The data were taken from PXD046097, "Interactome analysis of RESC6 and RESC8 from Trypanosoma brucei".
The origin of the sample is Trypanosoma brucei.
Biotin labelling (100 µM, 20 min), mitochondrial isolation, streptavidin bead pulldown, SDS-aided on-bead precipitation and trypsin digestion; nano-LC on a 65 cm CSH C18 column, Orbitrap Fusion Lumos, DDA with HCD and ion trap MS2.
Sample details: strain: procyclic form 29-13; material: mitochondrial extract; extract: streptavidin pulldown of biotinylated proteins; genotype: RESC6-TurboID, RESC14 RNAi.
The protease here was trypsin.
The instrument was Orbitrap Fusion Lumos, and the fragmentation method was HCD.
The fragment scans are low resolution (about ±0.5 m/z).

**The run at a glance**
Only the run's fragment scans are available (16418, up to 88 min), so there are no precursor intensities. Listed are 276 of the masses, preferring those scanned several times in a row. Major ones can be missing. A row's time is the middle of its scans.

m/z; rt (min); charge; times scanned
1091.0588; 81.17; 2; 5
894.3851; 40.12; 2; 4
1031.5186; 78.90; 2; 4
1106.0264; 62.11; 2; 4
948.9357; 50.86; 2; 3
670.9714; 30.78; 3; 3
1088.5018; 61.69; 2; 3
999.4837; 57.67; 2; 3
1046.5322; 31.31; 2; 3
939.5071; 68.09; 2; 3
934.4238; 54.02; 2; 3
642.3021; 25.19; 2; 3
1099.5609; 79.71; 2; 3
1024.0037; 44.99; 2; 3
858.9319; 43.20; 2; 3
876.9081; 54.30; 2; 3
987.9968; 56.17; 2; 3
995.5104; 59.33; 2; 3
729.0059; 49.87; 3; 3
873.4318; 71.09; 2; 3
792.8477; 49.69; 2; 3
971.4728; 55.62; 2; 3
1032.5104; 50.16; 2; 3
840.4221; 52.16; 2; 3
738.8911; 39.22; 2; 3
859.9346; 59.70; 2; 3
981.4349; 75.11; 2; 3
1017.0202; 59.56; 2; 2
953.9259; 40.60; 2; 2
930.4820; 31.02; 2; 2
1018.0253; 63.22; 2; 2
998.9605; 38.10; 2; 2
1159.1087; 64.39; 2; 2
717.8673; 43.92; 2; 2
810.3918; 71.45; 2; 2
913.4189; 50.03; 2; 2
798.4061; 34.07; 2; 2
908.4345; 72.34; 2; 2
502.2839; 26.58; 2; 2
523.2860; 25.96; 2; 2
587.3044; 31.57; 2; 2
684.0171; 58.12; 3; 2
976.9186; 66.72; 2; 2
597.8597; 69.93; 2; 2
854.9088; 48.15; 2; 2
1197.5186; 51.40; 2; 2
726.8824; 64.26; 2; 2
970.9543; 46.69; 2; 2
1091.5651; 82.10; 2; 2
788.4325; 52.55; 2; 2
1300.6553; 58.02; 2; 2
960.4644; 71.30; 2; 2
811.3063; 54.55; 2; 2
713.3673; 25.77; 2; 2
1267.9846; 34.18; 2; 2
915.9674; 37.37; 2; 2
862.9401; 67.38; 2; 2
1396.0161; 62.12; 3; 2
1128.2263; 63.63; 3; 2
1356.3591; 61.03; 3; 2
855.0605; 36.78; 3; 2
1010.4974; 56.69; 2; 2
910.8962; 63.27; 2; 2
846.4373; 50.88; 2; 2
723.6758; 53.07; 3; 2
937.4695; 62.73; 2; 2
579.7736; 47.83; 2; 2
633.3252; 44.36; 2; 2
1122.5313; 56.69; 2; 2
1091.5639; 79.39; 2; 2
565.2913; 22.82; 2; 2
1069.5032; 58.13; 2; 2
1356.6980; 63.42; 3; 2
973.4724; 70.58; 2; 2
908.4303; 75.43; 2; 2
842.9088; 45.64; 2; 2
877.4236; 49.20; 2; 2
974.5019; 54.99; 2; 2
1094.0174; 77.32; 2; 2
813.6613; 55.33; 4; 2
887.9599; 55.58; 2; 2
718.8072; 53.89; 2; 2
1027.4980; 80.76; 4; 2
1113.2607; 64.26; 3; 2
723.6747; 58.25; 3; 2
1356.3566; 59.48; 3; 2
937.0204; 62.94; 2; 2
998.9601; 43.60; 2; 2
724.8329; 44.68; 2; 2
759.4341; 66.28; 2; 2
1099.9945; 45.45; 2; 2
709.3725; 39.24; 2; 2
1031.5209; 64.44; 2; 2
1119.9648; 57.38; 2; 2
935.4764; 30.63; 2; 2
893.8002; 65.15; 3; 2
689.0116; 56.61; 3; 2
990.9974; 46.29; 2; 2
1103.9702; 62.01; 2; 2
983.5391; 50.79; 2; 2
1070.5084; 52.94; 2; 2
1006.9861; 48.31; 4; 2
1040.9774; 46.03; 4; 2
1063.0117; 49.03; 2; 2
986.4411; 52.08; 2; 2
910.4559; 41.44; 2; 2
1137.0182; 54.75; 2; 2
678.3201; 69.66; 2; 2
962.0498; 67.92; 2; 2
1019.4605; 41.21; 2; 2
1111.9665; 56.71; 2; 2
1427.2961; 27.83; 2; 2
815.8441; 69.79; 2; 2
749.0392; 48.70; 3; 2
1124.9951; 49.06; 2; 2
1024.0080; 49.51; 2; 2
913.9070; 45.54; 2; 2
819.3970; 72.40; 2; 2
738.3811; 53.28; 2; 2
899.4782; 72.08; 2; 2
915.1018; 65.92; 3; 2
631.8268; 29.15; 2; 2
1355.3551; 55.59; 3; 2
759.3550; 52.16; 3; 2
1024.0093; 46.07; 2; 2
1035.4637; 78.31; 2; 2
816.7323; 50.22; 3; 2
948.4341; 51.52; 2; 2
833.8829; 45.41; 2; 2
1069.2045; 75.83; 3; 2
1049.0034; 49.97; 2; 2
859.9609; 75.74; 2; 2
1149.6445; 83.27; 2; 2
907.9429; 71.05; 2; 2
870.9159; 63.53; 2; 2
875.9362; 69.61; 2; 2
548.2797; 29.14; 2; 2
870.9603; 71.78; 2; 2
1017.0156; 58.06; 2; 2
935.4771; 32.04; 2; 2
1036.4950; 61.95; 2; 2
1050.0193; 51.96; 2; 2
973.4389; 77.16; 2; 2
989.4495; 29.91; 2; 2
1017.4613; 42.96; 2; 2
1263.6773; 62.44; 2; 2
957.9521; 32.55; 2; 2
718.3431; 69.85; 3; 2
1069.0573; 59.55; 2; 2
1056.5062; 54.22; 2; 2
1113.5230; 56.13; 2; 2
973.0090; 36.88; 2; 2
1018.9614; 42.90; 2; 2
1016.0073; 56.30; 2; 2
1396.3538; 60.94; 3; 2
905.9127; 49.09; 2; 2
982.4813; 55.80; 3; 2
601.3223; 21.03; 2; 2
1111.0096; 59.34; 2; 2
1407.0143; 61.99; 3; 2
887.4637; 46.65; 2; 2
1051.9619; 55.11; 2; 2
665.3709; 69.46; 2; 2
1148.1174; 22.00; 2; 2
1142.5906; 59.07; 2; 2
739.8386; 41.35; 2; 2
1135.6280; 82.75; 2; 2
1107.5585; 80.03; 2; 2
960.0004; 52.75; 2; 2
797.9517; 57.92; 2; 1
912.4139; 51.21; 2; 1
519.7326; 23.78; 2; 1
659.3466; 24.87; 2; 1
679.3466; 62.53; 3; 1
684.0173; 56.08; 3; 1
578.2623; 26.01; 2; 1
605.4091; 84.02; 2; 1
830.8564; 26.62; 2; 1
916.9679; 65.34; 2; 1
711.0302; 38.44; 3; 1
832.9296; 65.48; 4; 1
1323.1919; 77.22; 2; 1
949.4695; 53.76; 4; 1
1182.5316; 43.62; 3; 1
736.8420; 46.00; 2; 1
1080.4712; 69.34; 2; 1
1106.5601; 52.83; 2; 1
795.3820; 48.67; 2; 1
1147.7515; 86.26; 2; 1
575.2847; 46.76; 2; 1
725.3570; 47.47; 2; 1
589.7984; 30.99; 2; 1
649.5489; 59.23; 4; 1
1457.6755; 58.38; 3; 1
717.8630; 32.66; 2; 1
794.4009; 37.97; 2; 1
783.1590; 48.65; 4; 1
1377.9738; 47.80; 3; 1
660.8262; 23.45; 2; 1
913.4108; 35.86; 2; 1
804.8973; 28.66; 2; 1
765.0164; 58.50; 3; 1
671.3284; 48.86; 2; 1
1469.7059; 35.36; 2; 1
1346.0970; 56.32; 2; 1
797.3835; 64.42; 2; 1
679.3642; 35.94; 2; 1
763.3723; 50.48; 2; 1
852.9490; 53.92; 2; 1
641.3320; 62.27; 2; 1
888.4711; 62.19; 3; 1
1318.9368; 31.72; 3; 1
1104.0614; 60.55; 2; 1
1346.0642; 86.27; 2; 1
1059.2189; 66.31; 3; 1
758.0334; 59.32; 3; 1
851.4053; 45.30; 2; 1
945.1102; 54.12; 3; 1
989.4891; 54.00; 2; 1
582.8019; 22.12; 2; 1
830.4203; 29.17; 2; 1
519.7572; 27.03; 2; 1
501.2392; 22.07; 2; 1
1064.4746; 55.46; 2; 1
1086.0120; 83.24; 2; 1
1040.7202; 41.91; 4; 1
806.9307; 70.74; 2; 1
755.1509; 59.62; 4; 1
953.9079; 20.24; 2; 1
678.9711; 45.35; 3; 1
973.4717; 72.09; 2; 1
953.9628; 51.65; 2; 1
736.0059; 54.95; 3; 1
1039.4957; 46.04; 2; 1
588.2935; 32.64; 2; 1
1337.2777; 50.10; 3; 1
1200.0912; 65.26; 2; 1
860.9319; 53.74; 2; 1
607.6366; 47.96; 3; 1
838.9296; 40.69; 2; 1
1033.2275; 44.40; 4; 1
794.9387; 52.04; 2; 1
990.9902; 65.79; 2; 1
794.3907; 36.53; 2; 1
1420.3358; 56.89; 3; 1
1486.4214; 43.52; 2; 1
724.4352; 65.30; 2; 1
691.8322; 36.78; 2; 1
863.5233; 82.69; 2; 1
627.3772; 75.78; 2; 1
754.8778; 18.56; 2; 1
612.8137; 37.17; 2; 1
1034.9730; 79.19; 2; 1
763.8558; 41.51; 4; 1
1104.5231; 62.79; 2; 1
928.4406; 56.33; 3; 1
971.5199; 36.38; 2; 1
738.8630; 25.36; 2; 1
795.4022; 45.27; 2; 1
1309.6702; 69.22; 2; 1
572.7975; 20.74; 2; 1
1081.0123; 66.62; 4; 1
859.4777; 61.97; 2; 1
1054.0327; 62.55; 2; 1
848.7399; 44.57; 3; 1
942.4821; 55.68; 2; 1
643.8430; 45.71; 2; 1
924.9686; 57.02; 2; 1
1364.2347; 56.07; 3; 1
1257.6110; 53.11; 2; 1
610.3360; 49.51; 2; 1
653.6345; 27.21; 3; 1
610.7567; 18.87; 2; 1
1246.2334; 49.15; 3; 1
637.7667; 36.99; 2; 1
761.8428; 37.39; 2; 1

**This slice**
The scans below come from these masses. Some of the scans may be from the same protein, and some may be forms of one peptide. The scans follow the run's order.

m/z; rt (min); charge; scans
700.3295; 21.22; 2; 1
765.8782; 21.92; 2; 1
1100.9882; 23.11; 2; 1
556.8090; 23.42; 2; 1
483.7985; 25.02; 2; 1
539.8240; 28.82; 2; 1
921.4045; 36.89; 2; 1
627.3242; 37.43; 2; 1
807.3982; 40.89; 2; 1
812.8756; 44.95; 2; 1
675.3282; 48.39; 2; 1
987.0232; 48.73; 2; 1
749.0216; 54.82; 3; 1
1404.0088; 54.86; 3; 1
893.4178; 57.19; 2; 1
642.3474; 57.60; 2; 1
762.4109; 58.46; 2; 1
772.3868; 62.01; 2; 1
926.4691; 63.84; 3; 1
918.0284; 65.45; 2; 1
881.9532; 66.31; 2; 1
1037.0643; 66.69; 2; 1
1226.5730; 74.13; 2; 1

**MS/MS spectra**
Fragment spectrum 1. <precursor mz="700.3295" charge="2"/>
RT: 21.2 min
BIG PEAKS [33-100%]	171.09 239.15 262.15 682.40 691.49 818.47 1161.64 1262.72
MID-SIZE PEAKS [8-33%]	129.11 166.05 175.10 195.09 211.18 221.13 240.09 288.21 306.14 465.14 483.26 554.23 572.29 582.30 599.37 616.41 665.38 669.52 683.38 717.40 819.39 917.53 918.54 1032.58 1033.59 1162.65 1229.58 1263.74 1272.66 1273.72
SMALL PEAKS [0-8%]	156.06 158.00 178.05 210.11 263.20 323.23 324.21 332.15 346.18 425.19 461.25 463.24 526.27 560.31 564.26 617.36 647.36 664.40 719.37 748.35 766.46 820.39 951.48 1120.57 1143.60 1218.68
Call: HTEDVTTPAADSR, probability 99%
Source protein: Uncharacterized protein (Tb11.55.0016, Q386Z1)
Fragment annotation: 175.10 (y1), 211.18 (a2), 221.13 (b2-H2O), 239.15 (b2), 262.15 (y2), 465.14 (b4-H2O), 483.26 (b4), 554.23 (a5), 564.26 (b5-H2O), 572.29 (y11-H2O 2+), 582.30 (b5), 599.37 (y6-NH3), 616.41 (y6), 617.36 (y6 13C), 665.38 (b6-H2O), 683.38 (b6), 691.49 (parent-H2O 2+), 717.40 (y7), 766.46 (b7-H2O), 818.47 (y8), 819.39 (y8 13C), 917.53 (y9), 918.54 (y9 13C), 1032.58 (y10), 1033.59 (y10 13C), 1120.57 (b11-H2O), 1143.60 (y11-H2O), 1161.64 (y11), 1162.65 (y11 13C), 1262.72 (y12), 1263.74 (y12 13C)

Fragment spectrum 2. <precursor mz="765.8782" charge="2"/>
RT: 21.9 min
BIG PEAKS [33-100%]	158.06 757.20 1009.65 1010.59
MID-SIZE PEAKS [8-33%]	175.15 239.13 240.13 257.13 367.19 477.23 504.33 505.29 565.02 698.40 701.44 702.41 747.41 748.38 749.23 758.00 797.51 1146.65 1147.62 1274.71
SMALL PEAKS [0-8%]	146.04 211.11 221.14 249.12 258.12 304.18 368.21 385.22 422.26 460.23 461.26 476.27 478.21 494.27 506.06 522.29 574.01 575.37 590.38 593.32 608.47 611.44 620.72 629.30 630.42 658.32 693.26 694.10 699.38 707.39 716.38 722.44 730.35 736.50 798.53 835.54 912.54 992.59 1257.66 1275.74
Call: QQQHPDVSGHIER, probability 99%
Source protein: Mitochondrial RNA binding complex 1 subunit (Tb04.1D20.380, Q57Y19)
Fragment annotation: 175.15 (y1), 239.13 (b2-H2O), 257.13 (b2), 304.18 (y2), 367.19 (b3-H2O), 385.22 (b3), 494.27 (a4), 504.33 (b4-H2O), 505.29 (b4-NH3), 522.29 (b4), 565.02 (y10-H2O 2+), 574.01 (y10 2+), 593.32 (y5-H2O), 611.44 (y5), 698.40 (y6), 699.38 (y6 13C), 716.38 (b6-H2O), 757.20 (parent-H2O 2+), 797.51 (y7), 798.53 (y7 13C), 912.54 (y8), 992.59 (y9-NH3), 1009.65 (y9), 1010.59 (y9 13C), 1146.65 (y10), 1147.62 (y10 13C), 1257.66 (y11-NH3), 1274.71 (y11), 1275.74 (y11 13C)

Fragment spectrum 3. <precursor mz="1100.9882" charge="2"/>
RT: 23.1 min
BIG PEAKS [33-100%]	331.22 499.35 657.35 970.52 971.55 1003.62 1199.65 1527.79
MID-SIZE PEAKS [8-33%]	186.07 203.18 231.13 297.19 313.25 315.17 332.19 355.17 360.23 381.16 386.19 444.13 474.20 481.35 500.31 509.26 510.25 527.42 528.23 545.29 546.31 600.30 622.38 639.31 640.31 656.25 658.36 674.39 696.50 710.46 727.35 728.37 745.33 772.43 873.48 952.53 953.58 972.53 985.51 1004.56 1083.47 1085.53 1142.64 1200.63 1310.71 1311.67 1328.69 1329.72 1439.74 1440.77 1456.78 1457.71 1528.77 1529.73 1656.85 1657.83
Call: TEENAEAQEGGDPTDGTPAPSK, probability 99%
Source protein: ATP-dependent DNA helicase PIF5 (PIF5, Q580X6)
Fragment annotation: 203.18 (a2), 231.13 (b2), 313.25 (y3-H2O), 331.22 (y3), 360.23 (b3), 474.20 (b4), 481.35 (y5-H2O), 499.35 (y5), 500.31 (y5 13C), 527.42 (b5-H2O), 528.23 (b5-NH3), 545.29 (b5), 546.31 (b5 13C), 600.30 (y6 or y13 2+), 656.25 (b6-H2O), 657.35 (y7 or b6-NH3), 674.39 (b6), 727.35 (b7-H2O), 745.33 (b7), 772.43 (y8), 873.48 (b8 or y9), 952.53 (y10-H2O), 970.52 (y10), 971.55 (y10 13C), 985.51 (b9-NH3), 1085.53 (y11), 1142.64 (y12), 1199.65 (y13), 1200.63 (y13 13C), 1328.69 (y14), 1329.72 (y14 13C), 1439.74 (y15-NH3), 1440.77 (y15-NH3 13C), 1456.78 (y15), 1457.71 (y15 13C), 1527.79 (y16), 1528.77 (y16 13C), 1656.85 (y17), 1657.83 (y17 13C)

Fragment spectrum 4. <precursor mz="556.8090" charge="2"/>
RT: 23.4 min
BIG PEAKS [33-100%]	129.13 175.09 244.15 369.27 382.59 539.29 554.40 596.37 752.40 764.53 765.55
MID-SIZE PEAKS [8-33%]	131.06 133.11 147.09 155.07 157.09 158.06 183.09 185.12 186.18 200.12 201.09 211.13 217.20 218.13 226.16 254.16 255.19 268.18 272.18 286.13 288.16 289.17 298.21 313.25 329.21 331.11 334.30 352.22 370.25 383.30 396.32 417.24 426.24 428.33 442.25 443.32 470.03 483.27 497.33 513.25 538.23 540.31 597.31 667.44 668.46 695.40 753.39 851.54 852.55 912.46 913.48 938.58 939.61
Call: SSSSPLGKPPR, probability 99%
Source protein: RNA pseudouridylate synthase protein, putative (Tb09.160.5220, Q38EM9)
Fragment annotation: 147.09 (a2), 157.09 (b2-H2O), 175.09 (b2 or y1), 244.15 (b3-H2O), 254.16 (y2-H2O), 255.19 (y2-NH3), 272.18 (y2), 331.11 (b4-H2O), 334.30 (y6 2+), 352.22 (y3-NH3), 369.27 (y3), 370.25 (y3 13C), 382.59 (y7 2+), 470.03 (y9 2+ or b10 2+), 497.33 (y4), 554.40 (y5), 667.44 (y6), 668.46 (y6 13C), 764.53 (y7), 765.55 (y7 13C), 851.54 (y8), 852.55 (y8 13C), 938.58 (y9), 939.61 (y9 13C)

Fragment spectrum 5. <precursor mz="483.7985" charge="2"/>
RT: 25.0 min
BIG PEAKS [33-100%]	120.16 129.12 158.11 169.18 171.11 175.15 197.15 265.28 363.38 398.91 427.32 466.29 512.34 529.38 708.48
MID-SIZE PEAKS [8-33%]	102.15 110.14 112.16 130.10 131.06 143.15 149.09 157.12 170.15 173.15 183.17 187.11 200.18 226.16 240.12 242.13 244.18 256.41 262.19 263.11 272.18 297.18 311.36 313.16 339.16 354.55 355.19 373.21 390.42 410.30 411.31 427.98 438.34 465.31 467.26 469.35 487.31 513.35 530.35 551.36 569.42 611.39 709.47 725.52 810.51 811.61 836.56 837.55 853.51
Call: LGAPVPTRR, probability 99%
Source protein: Uncharacterized protein (Tb04.2H8.690, Q583Y4)
Fragment annotation: 143.15 (a2), 157.12 (y1-H2O), 158.11 (y1-NH3), 171.11 (b2), 175.15 (y1), 242.13 (b3), 265.28 (y4 2+), 339.16 (b4), 363.38 (y6 2+), 398.91 (y7 2+), 427.32 (y8 2+), 438.34 (b5), 529.38 (y4), 530.35 (y4 13C), 611.39 (y5-NH3), 725.52 (y6), 853.51 (y8)

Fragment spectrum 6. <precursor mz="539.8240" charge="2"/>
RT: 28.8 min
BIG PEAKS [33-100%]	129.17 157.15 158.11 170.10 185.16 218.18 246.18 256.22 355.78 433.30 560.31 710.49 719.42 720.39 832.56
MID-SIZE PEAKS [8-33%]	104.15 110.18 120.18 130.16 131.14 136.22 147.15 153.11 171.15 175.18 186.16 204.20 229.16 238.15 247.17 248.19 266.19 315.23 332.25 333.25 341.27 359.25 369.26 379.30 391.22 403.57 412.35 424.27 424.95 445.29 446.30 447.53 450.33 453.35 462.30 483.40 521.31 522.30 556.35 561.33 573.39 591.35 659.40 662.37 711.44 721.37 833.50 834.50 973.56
Call: LAAIHQLQGK, probability 99%
Source protein: Uncharacterized protein (Tb03.26J7.740, Q580J9)
Fragment annotation: 110.18 (imm. H), 129.17 (y1-H2O), 147.15 (y1), 157.15 (a2), 185.16 (b2), 204.20 (y2), 238.15 (b3-H2O), 256.22 (b3), 315.23 (y3-NH3), 332.25 (y3), 341.27 (a4), 355.78 (y6 2+), 369.26 (b4), 412.35 (y7 2+), 445.29 (y4), 483.40 (y9 2+), 556.35 (y5-NH3), 573.39 (y5), 710.49 (y6), 711.44 (y6 13C)

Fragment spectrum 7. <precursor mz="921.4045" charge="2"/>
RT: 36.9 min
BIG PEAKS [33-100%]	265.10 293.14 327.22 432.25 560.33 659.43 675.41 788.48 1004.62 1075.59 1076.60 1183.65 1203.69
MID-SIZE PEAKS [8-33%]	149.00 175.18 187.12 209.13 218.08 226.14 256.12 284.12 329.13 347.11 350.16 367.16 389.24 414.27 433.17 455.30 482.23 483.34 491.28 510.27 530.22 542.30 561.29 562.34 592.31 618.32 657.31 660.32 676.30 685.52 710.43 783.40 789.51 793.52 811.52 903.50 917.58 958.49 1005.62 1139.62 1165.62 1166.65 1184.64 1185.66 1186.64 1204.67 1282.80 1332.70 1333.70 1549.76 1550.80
Call: YEGC(cam)EQASEIGNDTLR, probability 99%
Source protein: RNA pseudouridylate synthase protein, putative (Tb09.160.5220, Q38EM9)
Fragment annotation: 175.18 (y1), 265.10 (a2), 293.14 (b2), 350.16 (b3), 389.24 (y3), 482.23 (a4), 510.27 (b4), 618.32 (y5), 657.31 (y6-H2O), 675.41 (y6), 676.30 (y6 13C), 788.48 (y7), 789.51 (y7 13C), 917.58 (y8), 1004.62 (y9), 1005.62 (y9 13C), 1075.59 (y10), 1076.60 (y10 13C), 1186.64 (y11-NH3), 1203.69 (y11), 1204.67 (y11 13C), 1332.70 (y12), 1333.70 (y12 13C), 1549.76 (y14), 1550.80 (y14 13C)

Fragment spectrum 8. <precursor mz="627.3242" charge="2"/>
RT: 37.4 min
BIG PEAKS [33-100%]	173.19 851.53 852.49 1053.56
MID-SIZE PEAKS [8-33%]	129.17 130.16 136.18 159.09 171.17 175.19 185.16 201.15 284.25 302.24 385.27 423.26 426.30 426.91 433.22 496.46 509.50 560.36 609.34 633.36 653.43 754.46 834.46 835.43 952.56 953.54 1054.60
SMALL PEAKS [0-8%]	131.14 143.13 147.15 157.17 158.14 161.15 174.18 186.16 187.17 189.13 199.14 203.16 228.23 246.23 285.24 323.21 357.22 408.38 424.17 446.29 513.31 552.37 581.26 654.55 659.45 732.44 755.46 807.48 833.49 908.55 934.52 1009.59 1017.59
Call: SITTPTTETFR, probability 99%
Source protein: Uncharacterized protein (Tb04.2H8.690, Q583Y4)
Fragment annotation: 157.17 (y1-H2O), 173.19 (a2), 175.19 (y1), 201.15 (b2), 284.25 (b3-H2O), 302.24 (b3), 385.27 (b4-H2O), 423.26 (y3), 426.30 (y7 2+), 552.37 (y4), 653.43 (y5), 654.55 (y5 13C), 754.46 (y6), 755.46 (y6 13C), 833.49 (y7-H2O), 834.46 (y7-NH3), 851.53 (y7), 852.49 (y7 13C), 934.52 (y8-H2O), 952.56 (y8), 953.54 (y8 13C), 1053.56 (y9), 1054.60 (y9 13C)

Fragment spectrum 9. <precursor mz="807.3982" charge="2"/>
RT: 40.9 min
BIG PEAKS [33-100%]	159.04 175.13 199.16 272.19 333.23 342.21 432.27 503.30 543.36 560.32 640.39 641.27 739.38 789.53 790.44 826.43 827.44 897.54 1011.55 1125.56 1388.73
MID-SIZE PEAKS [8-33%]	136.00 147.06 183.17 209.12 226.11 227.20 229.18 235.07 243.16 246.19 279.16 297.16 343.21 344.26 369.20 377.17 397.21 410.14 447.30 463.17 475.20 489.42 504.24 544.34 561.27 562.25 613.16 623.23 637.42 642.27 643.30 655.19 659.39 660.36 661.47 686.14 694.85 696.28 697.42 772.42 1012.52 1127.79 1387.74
Call: LLDFNNASVHAC(cam)PR, probability 99%
Source protein: ATP-dependent DNA helicase PIF5 (PIF5, Q580X6)
Fragment annotation: 175.13 (y1), 199.16 (a2), 209.12 (b2-H2O), 227.20 (b2), 272.19 (y2), 342.21 (b3), 432.27 (y3), 489.42 (b4), 503.30 (y4), 504.24 (y4 13C), 623.23 (y5-NH3), 640.39 (y5), 641.27 (y5 13C), 739.38 (y6), 826.43 (y7), 827.44 (y7 13C), 897.54 (y8), 1011.55 (y9), 1012.52 (y9 13C), 1125.56 (y10), 1387.74 (y12)

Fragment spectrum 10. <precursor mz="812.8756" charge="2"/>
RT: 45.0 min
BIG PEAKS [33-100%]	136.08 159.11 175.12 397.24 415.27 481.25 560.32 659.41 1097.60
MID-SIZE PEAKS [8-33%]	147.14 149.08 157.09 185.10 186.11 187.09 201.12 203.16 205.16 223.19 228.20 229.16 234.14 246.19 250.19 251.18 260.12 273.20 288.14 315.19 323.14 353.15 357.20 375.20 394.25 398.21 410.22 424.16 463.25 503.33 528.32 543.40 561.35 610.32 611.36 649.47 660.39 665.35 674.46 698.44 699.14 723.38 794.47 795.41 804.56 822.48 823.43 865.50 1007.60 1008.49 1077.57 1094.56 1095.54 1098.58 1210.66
Call: NYHLSTWIESC(cam)SK, probability 99%
Source protein: RNA pseudouridylate synthase protein, putative (Tb09.160.5220, Q38EM9)
Fragment annotation: 136.08 (imm. Y), 147.14 (y1), 159.11 (imm. W), 234.14 (y2), 250.19 (a2), 260.12 (b2-H2O), 394.25 (y3), 397.24 (b3-H2O), 415.27 (b3), 463.25 (y4-H2O), 481.25 (y4), 528.32 (b4), 610.32 (y5), 674.46 (y11 2+), 698.44 (b6-H2O), 723.38 (y6), 1097.60 (y9), 1098.58 (y9 13C), 1210.66 (y10)

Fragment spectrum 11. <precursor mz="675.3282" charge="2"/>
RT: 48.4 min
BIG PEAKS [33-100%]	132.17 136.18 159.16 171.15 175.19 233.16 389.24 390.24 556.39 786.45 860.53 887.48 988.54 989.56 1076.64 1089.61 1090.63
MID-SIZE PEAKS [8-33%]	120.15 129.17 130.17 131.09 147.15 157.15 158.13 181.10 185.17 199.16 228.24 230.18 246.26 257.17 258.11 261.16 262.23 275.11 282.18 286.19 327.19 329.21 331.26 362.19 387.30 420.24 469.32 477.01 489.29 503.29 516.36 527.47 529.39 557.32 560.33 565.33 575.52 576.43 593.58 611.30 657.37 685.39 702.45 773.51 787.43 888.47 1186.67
Call: YPTTTTESFFR, probability 99%
Source protein: RNA pseudouridylate synthase protein, putative (Tb09.160.5220, Q38EM9)
Fragment annotation: 120.15 (imm. F), 157.15 (y1-H2O), 158.13 (y1-NH3), 175.19 (y1), 233.16 (a2), 261.16 (b2), 362.19 (b3), 469.32 (y3), 556.39 (y4), 557.32 (y4 13C), 685.39 (y5), 786.45 (y6), 787.43 (y6 13C), 887.48 (y7), 888.47 (y7 13C), 988.54 (y8), 1089.61 (y9), 1090.63 (y9 13C), 1186.67 (y10)

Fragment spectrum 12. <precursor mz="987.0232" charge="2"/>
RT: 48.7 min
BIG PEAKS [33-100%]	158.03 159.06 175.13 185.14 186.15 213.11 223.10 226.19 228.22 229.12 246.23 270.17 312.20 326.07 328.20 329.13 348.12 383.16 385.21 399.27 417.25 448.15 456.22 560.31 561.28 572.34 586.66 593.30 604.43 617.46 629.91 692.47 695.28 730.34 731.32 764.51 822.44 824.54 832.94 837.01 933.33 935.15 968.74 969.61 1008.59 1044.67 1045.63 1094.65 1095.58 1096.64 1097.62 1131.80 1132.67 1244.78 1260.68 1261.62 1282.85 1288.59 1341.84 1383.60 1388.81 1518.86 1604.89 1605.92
Call: VLGVSEQESSQVISLQNR, probability 99%
Source protein: NADPH--hemoprotein reductase (Tb11.02.5420, Q384R3)
Fragment annotation: 175.13 (y1), 185.14 (a2), 213.11 (b2), 270.17 (b3), 399.27 (y3-H2O), 417.25 (y3), 456.22 (b5), 617.46 (y5), 730.34 (y6), 1044.67 (y9), 1131.80 (y10), 1132.67 (y10 13C), 1260.68 (y11), 1261.62 (y11 13C), 1388.81 (y12), 1604.89 (y14), 1605.92 (y14 13C)

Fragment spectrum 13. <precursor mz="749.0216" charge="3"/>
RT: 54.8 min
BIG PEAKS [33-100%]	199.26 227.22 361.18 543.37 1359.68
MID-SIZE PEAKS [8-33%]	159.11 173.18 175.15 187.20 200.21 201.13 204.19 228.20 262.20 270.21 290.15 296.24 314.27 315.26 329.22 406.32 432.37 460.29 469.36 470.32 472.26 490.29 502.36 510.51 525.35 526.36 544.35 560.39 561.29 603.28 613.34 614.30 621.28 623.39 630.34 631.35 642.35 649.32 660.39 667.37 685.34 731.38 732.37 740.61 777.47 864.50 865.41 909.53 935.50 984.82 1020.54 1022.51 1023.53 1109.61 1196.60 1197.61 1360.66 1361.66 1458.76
Call: LISLC(cam)EAVYSSSASFSHSDGK, probability 99%
Source protein: Mitochondrial RNA binding complex 1 subunit (Tb04.1D20.380, Q57Y19)
Fragment annotation: 187.20 (y2-NH3), 199.26 (a2), 204.19 (y2), 227.22 (b2), 296.24 (b3-H2O), 314.27 (b3), 406.32 (y4), 525.35 (y5-H2O or b9 2+), 543.37 (y5), 544.35 (y5 13C), 613.34 (y6-NH3), 630.34 (y6), 631.35 (y6 13C), 777.47 (y7), 864.50 (y8), 865.41 (y8 13C), 935.50 (y9), 1022.51 (y10), 1023.53 (y10 13C), 1109.61 (y11), 1196.60 (y12), 1197.61 (y12 13C), 1359.68 (y13), 1360.66 (y13 13C), 1458.76 (y14)

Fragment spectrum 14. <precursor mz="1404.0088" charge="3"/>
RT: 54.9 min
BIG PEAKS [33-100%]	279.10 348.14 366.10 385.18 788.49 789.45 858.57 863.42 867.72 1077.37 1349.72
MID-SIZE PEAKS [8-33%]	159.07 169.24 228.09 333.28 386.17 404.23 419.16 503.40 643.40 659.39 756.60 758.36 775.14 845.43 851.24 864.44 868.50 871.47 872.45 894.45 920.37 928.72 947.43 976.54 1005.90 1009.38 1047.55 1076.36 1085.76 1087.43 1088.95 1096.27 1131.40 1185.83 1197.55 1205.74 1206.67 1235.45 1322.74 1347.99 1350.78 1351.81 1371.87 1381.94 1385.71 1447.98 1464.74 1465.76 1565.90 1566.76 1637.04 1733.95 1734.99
Call: none found

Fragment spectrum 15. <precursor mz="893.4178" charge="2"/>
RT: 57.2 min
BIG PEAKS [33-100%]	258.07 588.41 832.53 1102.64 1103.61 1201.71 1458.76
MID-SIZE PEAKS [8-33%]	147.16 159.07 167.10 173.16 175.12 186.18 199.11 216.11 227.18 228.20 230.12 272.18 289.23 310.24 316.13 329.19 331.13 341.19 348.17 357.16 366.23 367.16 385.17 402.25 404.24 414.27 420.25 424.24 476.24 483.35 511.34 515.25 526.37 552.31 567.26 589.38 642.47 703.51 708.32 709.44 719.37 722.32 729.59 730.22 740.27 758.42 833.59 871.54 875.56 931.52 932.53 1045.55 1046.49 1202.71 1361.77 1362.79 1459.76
Call: EPTPC(cam)VGNVEDWLNR, probability 99%
Source protein: Dynein heavy chain, putative (Tb03.27F10.490, Q57WX6)
Fragment annotation: 159.07 (imm. W), 175.12 (y1), 199.11 (a2), 227.18 (b2), 272.18 (y2-NH3), 289.23 (y2), 310.24 (b3-H2O), 402.25 (y3), 567.26 (b5-H2O), 588.41 (y4), 589.38 (y4 13C), 703.51 (y5), 730.22 (y12 2+), 832.53 (y6), 833.59 (y6 13C), 931.52 (y7), 1045.55 (y8), 1046.49 (y8 13C), 1102.64 (y9), 1103.61 (y9 13C), 1201.71 (y10), 1202.71 (y10 13C), 1361.77 (y11), 1362.79 (y11 13C), 1458.76 (y12), 1459.76 (y12 13C)

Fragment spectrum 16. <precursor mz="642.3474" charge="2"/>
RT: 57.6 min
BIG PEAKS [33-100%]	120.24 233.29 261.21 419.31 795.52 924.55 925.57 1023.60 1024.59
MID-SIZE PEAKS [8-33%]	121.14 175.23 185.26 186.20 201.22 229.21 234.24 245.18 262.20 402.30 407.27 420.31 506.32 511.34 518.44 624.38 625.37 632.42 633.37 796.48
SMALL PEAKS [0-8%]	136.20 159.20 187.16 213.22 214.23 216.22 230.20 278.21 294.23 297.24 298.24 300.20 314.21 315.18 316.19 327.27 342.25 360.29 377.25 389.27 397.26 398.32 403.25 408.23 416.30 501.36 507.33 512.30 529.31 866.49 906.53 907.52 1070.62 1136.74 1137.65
Call: FLVEYNVPFR, probability 99%
Source protein: Uncharacterized protein (Tb06.4M18.550, Q584T7)
Fragment annotation: 136.20 (imm. Y), 175.23 (y1), 233.29 (a2), 261.21 (b2), 342.25 (b3-H2O), 360.29 (b3), 398.32 (y6 2+), 402.30 (y3-NH3), 403.25 (y3-NH3 13C), 419.31 (y3), 420.31 (y3 13C), 501.36 (y4-NH3), 518.44 (y4), 624.38 (a5), 632.42 (y5), 795.52 (y6), 796.48 (y6 13C), 906.53 (y7-H2O), 924.55 (y7), 925.57 (y7 13C), 1023.60 (y8), 1024.59 (y8 13C), 1136.74 (y9), 1137.65 (y9 13C)

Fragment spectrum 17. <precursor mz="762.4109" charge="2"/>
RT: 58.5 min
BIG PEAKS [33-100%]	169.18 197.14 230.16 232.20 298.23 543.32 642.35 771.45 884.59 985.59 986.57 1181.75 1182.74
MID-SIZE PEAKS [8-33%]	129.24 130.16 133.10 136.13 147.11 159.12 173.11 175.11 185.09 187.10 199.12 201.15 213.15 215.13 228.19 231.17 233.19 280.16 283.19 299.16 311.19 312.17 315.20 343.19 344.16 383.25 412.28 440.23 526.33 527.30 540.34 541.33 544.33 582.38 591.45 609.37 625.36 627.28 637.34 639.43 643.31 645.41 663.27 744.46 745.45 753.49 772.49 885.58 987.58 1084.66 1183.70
Call: DGGLPVTLEVPVDGR, probability 99%
Source protein: Metaxin glutathione S-transferase domain-containing protein (Tb10.70.7770, Q38CI9)
Fragment annotation: 173.11 (b2), 175.11 (y1), 215.13 (y2-NH3), 230.16 (b3), 232.20 (y2), 315.20 (a4), 343.19 (b4), 412.28 (a5), 440.23 (b5), 526.33 (y5-NH3), 543.32 (y5), 544.33 (y5 13C), 591.45 (y11 2+), 625.36 (y6-NH3), 642.35 (y6), 643.31 (y6 13C), 771.45 (y7), 772.49 (y7 13C), 884.59 (y8), 885.58 (y8 13C), 985.59 (y9), 986.57 (y9 13C), 1084.66 (y10), 1181.75 (y11), 1182.74 (y11 13C)

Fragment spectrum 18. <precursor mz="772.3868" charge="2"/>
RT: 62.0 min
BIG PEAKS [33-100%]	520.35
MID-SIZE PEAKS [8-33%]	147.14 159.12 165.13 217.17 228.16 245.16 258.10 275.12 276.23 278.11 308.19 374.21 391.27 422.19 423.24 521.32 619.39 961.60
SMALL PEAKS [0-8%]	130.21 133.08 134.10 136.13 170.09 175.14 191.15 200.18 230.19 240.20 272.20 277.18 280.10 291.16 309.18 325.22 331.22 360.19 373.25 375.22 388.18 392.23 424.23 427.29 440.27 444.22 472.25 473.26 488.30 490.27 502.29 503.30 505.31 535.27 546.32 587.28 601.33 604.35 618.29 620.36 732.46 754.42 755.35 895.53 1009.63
Call: FC(cam)NLNYLVPFEK, probability 99%
Source protein: Uncharacterized protein (Tb04.2H8.690, Q583Y4)
Fragment annotation: 130.21 (y1-NH3), 136.13 (imm. Y), 147.14 (y1), 258.10 (y2-H2O), 276.23 (y2), 280.10 (a2), 308.19 (b2), 422.19 (b3), 423.24 (y3), 424.23 (y3 13C), 502.29 (y4-H2O), 505.31 (y8 2+), 520.35 (y4), 521.32 (y4 13C), 535.27 (b4), 601.33 (y5-H2O), 619.39 (y5), 620.36 (y5 13C), 732.46 (y6), 895.53 (y7), 1009.63 (y8)

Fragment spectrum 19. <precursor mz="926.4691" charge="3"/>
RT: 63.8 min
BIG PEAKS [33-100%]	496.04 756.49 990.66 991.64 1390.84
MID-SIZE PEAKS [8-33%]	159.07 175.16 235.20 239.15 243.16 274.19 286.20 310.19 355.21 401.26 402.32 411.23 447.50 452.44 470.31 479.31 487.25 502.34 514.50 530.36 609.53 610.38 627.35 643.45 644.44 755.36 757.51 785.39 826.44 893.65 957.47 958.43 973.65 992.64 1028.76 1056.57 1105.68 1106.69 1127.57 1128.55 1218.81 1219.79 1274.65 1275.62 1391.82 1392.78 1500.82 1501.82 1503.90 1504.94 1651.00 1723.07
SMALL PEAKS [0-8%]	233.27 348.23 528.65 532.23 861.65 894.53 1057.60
Call: ATHTSEGASDVAFIGDLDPHLLQNLR, probability 99%
Source protein: Mitochondrial RNA binding complex 1 subunit (Tb04.1D20.380, Q57Y19)
Fragment annotation: 175.16 (y1), 310.19 (b3), 402.32 (y3), 411.23 (b4), 447.50 (y7 2+), 470.31 (a5 or b10-H2O 2+), 479.31 (b10 2+), 496.04 (y8 2+), 502.34 (y13 3+), 528.65 (b11 2+), 530.36 (y4), 627.35 (b6), 643.45 (y5), 644.44 (y5 13C), 755.36 (b8), 756.49 (y6), 757.51 (y6 13C), 826.44 (y14 2+), 861.65 (y15 2+), 893.65 (y7), 957.47 (b10), 958.43 (b10 13C), 973.65 (y8-NH3), 990.66 (y8), 991.64 (y8 13C), 1056.57 (b11), 1057.60 (b11 13C), 1105.68 (y9), 1106.69 (y9 13C), 1127.57 (b12), 1128.55 (b12 13C), 1218.81 (y10), 1219.79 (y10 13C), 1274.65 (b13), 1275.62 (b13 13C), 1390.84 (y12), 1391.82 (y12 13C), 1503.90 (y13), 1504.94 (y13 13C), 1651.00 (y14)

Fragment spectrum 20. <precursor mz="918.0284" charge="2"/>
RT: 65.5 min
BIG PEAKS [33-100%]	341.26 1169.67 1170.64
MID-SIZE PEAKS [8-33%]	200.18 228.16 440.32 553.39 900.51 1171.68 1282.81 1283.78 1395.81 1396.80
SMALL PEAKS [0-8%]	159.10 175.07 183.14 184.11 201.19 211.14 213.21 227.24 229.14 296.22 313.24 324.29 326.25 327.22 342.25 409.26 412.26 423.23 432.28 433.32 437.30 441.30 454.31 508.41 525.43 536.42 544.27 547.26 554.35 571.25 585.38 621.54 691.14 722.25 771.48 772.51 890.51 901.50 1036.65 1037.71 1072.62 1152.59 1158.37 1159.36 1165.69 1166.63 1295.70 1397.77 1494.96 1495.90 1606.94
Call: NLLVLIPGDEVQQQLR, probability 99%
Source protein: Chaperone protein DNAJ, putative (Tb07.29K4.130, Q57VU5)
Fragment annotation: 175.07 (y1), 200.18 (a2), 211.14 (b2-NH3), 228.16 (b2), 313.24 (a3), 324.29 (b3-NH3), 341.26 (b3), 412.26 (a4), 423.23 (b4-NH3), 440.32 (b4), 441.30 (b4 13C), 508.41 (y8 2+), 525.43 (a5), 536.42 (b5-NH3), 544.27 (y4), 553.39 (b5), 554.35 (b5 13C), 585.38 (y10 2+), 771.48 (y6), 900.51 (y7), 901.50 (y7 13C), 1036.65 (a10), 1072.62 (y9), 1152.59 (y10-NH3), 1169.67 (y10), 1170.64 (y10 13C), 1282.81 (y11), 1283.78 (y11 13C), 1395.81 (y12), 1396.80 (y12 13C), 1494.96 (y13), 1495.90 (y13 13C)

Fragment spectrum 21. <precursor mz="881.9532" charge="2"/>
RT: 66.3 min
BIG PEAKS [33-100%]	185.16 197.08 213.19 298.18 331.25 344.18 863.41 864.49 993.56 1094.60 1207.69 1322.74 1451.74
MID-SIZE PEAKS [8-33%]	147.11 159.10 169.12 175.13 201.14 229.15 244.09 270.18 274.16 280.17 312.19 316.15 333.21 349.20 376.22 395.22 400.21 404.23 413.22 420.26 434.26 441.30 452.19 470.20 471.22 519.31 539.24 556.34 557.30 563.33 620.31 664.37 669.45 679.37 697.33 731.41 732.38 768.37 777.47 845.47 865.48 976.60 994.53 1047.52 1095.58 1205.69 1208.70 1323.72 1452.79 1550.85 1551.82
Call: LVVEDITESLTEMQR, probability 99%
Source protein: TRUD domain-containing protein (TB927.1.1600, Q4GZ59)
Fragment annotation: 175.13 (y1), 185.16 (a2), 213.19 (b2), 312.19 (b3), 434.26 (y3), 441.30 (b4), 556.34 (b5), 563.33 (y4), 664.37 (y5), 669.45 (b6), 777.47 (y6), 864.49 (y7), 865.48 (y7 13C), 993.56 (y8), 994.53 (y8 13C), 1094.60 (y9), 1095.58 (y9 13C), 1207.69 (y10), 1208.70 (y10 13C), 1322.74 (y11), 1323.72 (y11 13C), 1451.74 (y12), 1452.79 (y12 13C), 1550.85 (y13), 1551.82 (y13 13C)

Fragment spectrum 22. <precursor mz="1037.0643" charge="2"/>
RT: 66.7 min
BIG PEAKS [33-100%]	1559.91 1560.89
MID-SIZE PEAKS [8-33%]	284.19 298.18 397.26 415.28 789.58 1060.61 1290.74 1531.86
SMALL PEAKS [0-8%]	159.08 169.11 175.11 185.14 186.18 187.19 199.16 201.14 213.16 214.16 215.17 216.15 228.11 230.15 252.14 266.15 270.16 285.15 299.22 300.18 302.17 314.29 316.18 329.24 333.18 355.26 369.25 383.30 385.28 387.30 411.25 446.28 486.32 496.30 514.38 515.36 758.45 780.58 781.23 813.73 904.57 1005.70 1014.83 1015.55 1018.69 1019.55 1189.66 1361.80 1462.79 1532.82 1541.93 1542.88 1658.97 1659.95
Call: VTTLVPTATEGVDTLEASLR, probability 99%
Source protein: Uncharacterized protein (Tb03.26J7.740, Q580J9)
Fragment annotation: 175.11 (y1), 201.14 (b2), 270.16 (y2-H2O), 284.19 (b3-H2O), 302.17 (b3), 387.30 (a4), 397.26 (b4-H2O), 415.28 (b4), 446.28 (y4), 486.32 (a5), 496.30 (b5-H2O), 514.38 (b5), 780.58 (y15 2+), 789.58 (y7), 904.57 (y8), 1060.61 (y10), 1189.66 (y11), 1290.74 (y12), 1361.80 (y13), 1462.79 (y14), 1541.93 (y15-H2O), 1559.91 (y15), 1560.89 (y15 13C), 1658.97 (y16), 1659.95 (y16 13C)

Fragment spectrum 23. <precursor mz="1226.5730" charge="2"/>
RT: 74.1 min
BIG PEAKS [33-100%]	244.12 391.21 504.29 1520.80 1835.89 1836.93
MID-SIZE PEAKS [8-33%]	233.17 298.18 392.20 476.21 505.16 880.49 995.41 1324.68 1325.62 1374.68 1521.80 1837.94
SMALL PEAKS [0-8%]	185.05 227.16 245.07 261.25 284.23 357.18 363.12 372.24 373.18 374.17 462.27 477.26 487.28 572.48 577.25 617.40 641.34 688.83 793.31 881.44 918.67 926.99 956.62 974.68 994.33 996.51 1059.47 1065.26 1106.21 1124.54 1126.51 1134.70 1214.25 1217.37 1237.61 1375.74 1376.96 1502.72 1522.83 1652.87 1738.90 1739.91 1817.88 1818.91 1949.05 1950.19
Call: DQFILPSMPVSLEDSSEDWEK, probability 99%
Source protein: Uncharacterized protein (Tb04.2H8.690, Q583Y4)
Fragment annotation: 227.16 (b2-NH3), 244.12 (b2), 363.12 (a3), 373.18 (b3-H2O), 374.17 (b3-NH3), 391.21 (b3), 392.20 (b3 13C), 462.27 (y3), 476.21 (a4), 487.28 (b4-NH3), 504.29 (b4), 505.16 (b4 13C), 577.25 (y4), 617.40 (b5), 793.31 (y6), 880.49 (y7), 881.44 (y7 13C), 918.67 (y16 2+), 995.41 (y8), 996.51 (y8 13C), 1124.54 (y9), 1237.61 (y10), 1324.68 (y11), 1325.62 (y11 13C), 1502.72 (y13-H2O), 1520.80 (y13), 1521.80 (y13 13C), 1738.90 (y15), 1739.91 (y15 13C), 1817.88 (y16-H2O), 1818.91 (y16-NH3), 1835.89 (y16), 1836.93 (y16 13C), 1949.05 (y17), 1950.19 (y17 13C)

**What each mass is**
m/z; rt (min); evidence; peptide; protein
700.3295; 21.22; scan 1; HTEDVTTPAADSR; Uncharacterized protein (Q386Z1)
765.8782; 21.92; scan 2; QQQHPDVSGHIER; Tb04.1D20.380
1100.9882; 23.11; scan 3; TEENAEAQEGGDPTDGTPAPSK; PIF5
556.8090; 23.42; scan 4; SSSSPLGKPPR; RNA pseudouridylate synthase protein, putative (Q38EM9)
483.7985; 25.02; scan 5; LGAPVPTRR; Tb04.2H8.690
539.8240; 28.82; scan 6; LAAIHQLQGK; Tb03.26J7.740
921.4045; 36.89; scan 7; YEGC(cam)EQASEIGNDTLR; RNA pseudouridylate synthase protein, putative (Q38EM9)
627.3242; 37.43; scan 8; SITTPTTETFR; Tb04.2H8.690
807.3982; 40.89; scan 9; LLDFNNASVHAC(cam)PR; PIF5
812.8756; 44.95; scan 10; NYHLSTWIESC(cam)SK; RNA pseudouridylate synthase protein, putative (Q38EM9)
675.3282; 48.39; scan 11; YPTTTTESFFR; RNA pseudouridylate synthase protein, putative (Q38EM9)
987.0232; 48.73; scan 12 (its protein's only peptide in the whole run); VLGVSEQESSQVISLQNR; NADPH--hemoprotein reductase (Q384R3) (rests on one peptide)
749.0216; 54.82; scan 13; LISLC(cam)EAVYSSSASFSHSDGK; Tb04.1D20.380
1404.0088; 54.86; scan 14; unassigned; -
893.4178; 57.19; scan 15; EPTPC(cam)VGNVEDWLNR; Tb03.27F10.490
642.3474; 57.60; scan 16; FLVEYNVPFR; Tb06.4M18.550
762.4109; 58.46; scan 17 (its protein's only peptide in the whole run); DGGLPVTLEVPVDGR; Metaxin glutathione S-transferase domain-containing protein (Q38CI9) (rests on one peptide)
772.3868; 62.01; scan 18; FC(cam)NLNYLVPFEK; Tb04.2H8.690
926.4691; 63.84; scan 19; ATHTSEGASDVAFIGDLDPHLLQNLR; Tb04.1D20.380
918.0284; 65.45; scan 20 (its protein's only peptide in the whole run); NLLVLIPGDEVQQQLR; Tb07.29K4.130 (rests on one peptide)
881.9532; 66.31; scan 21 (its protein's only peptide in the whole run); LVVEDITESLTEMQR; TRUD domain-containing protein (Q4GZ59) (rests on one peptide)
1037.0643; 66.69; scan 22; VTTLVPTATEGVDTLEASLR; Tb03.26J7.740
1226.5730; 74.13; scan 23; DQFILPSMPVSLEDSSEDWEK; Tb04.2H8.690

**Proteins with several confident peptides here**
- Scans 2, 13 and 19: 3 peptides of Mitochondrial RNA binding complex 1 subunit (Tb04.1D20.380, Q57Y19). These scans cover residues 506-531, 645-665 and 746-758 of its 934 residues.
- Scans 3 and 9: 2 peptides of ATP-dependent DNA helicase PIF5 (PIF5, Q580X6). These scans cover residues 400-421 and 874-887 of its 928 residues.
- Scans 4, 7, 10 and 11: 4 peptides of RNA pseudouridylate synthase protein, putative (Tb09.160.5220, Q38EM9). These scans cover residues 507-517, 782-794, 842-857 and 916-926 of its 1279 residues.
- Scans 5, 8, 18 and 23: 4 peptides of Uncharacterized protein (Tb04.2H8.690, Q583Y4). These scans cover residues 62-70, 112-132 and 218-240 of its 448 residues.
- Scans 6 and 22: 2 peptides of Uncharacterized protein (Tb03.26J7.740, Q580J9). These scans cover residues 17-36 and 533-542 of its 608 residues.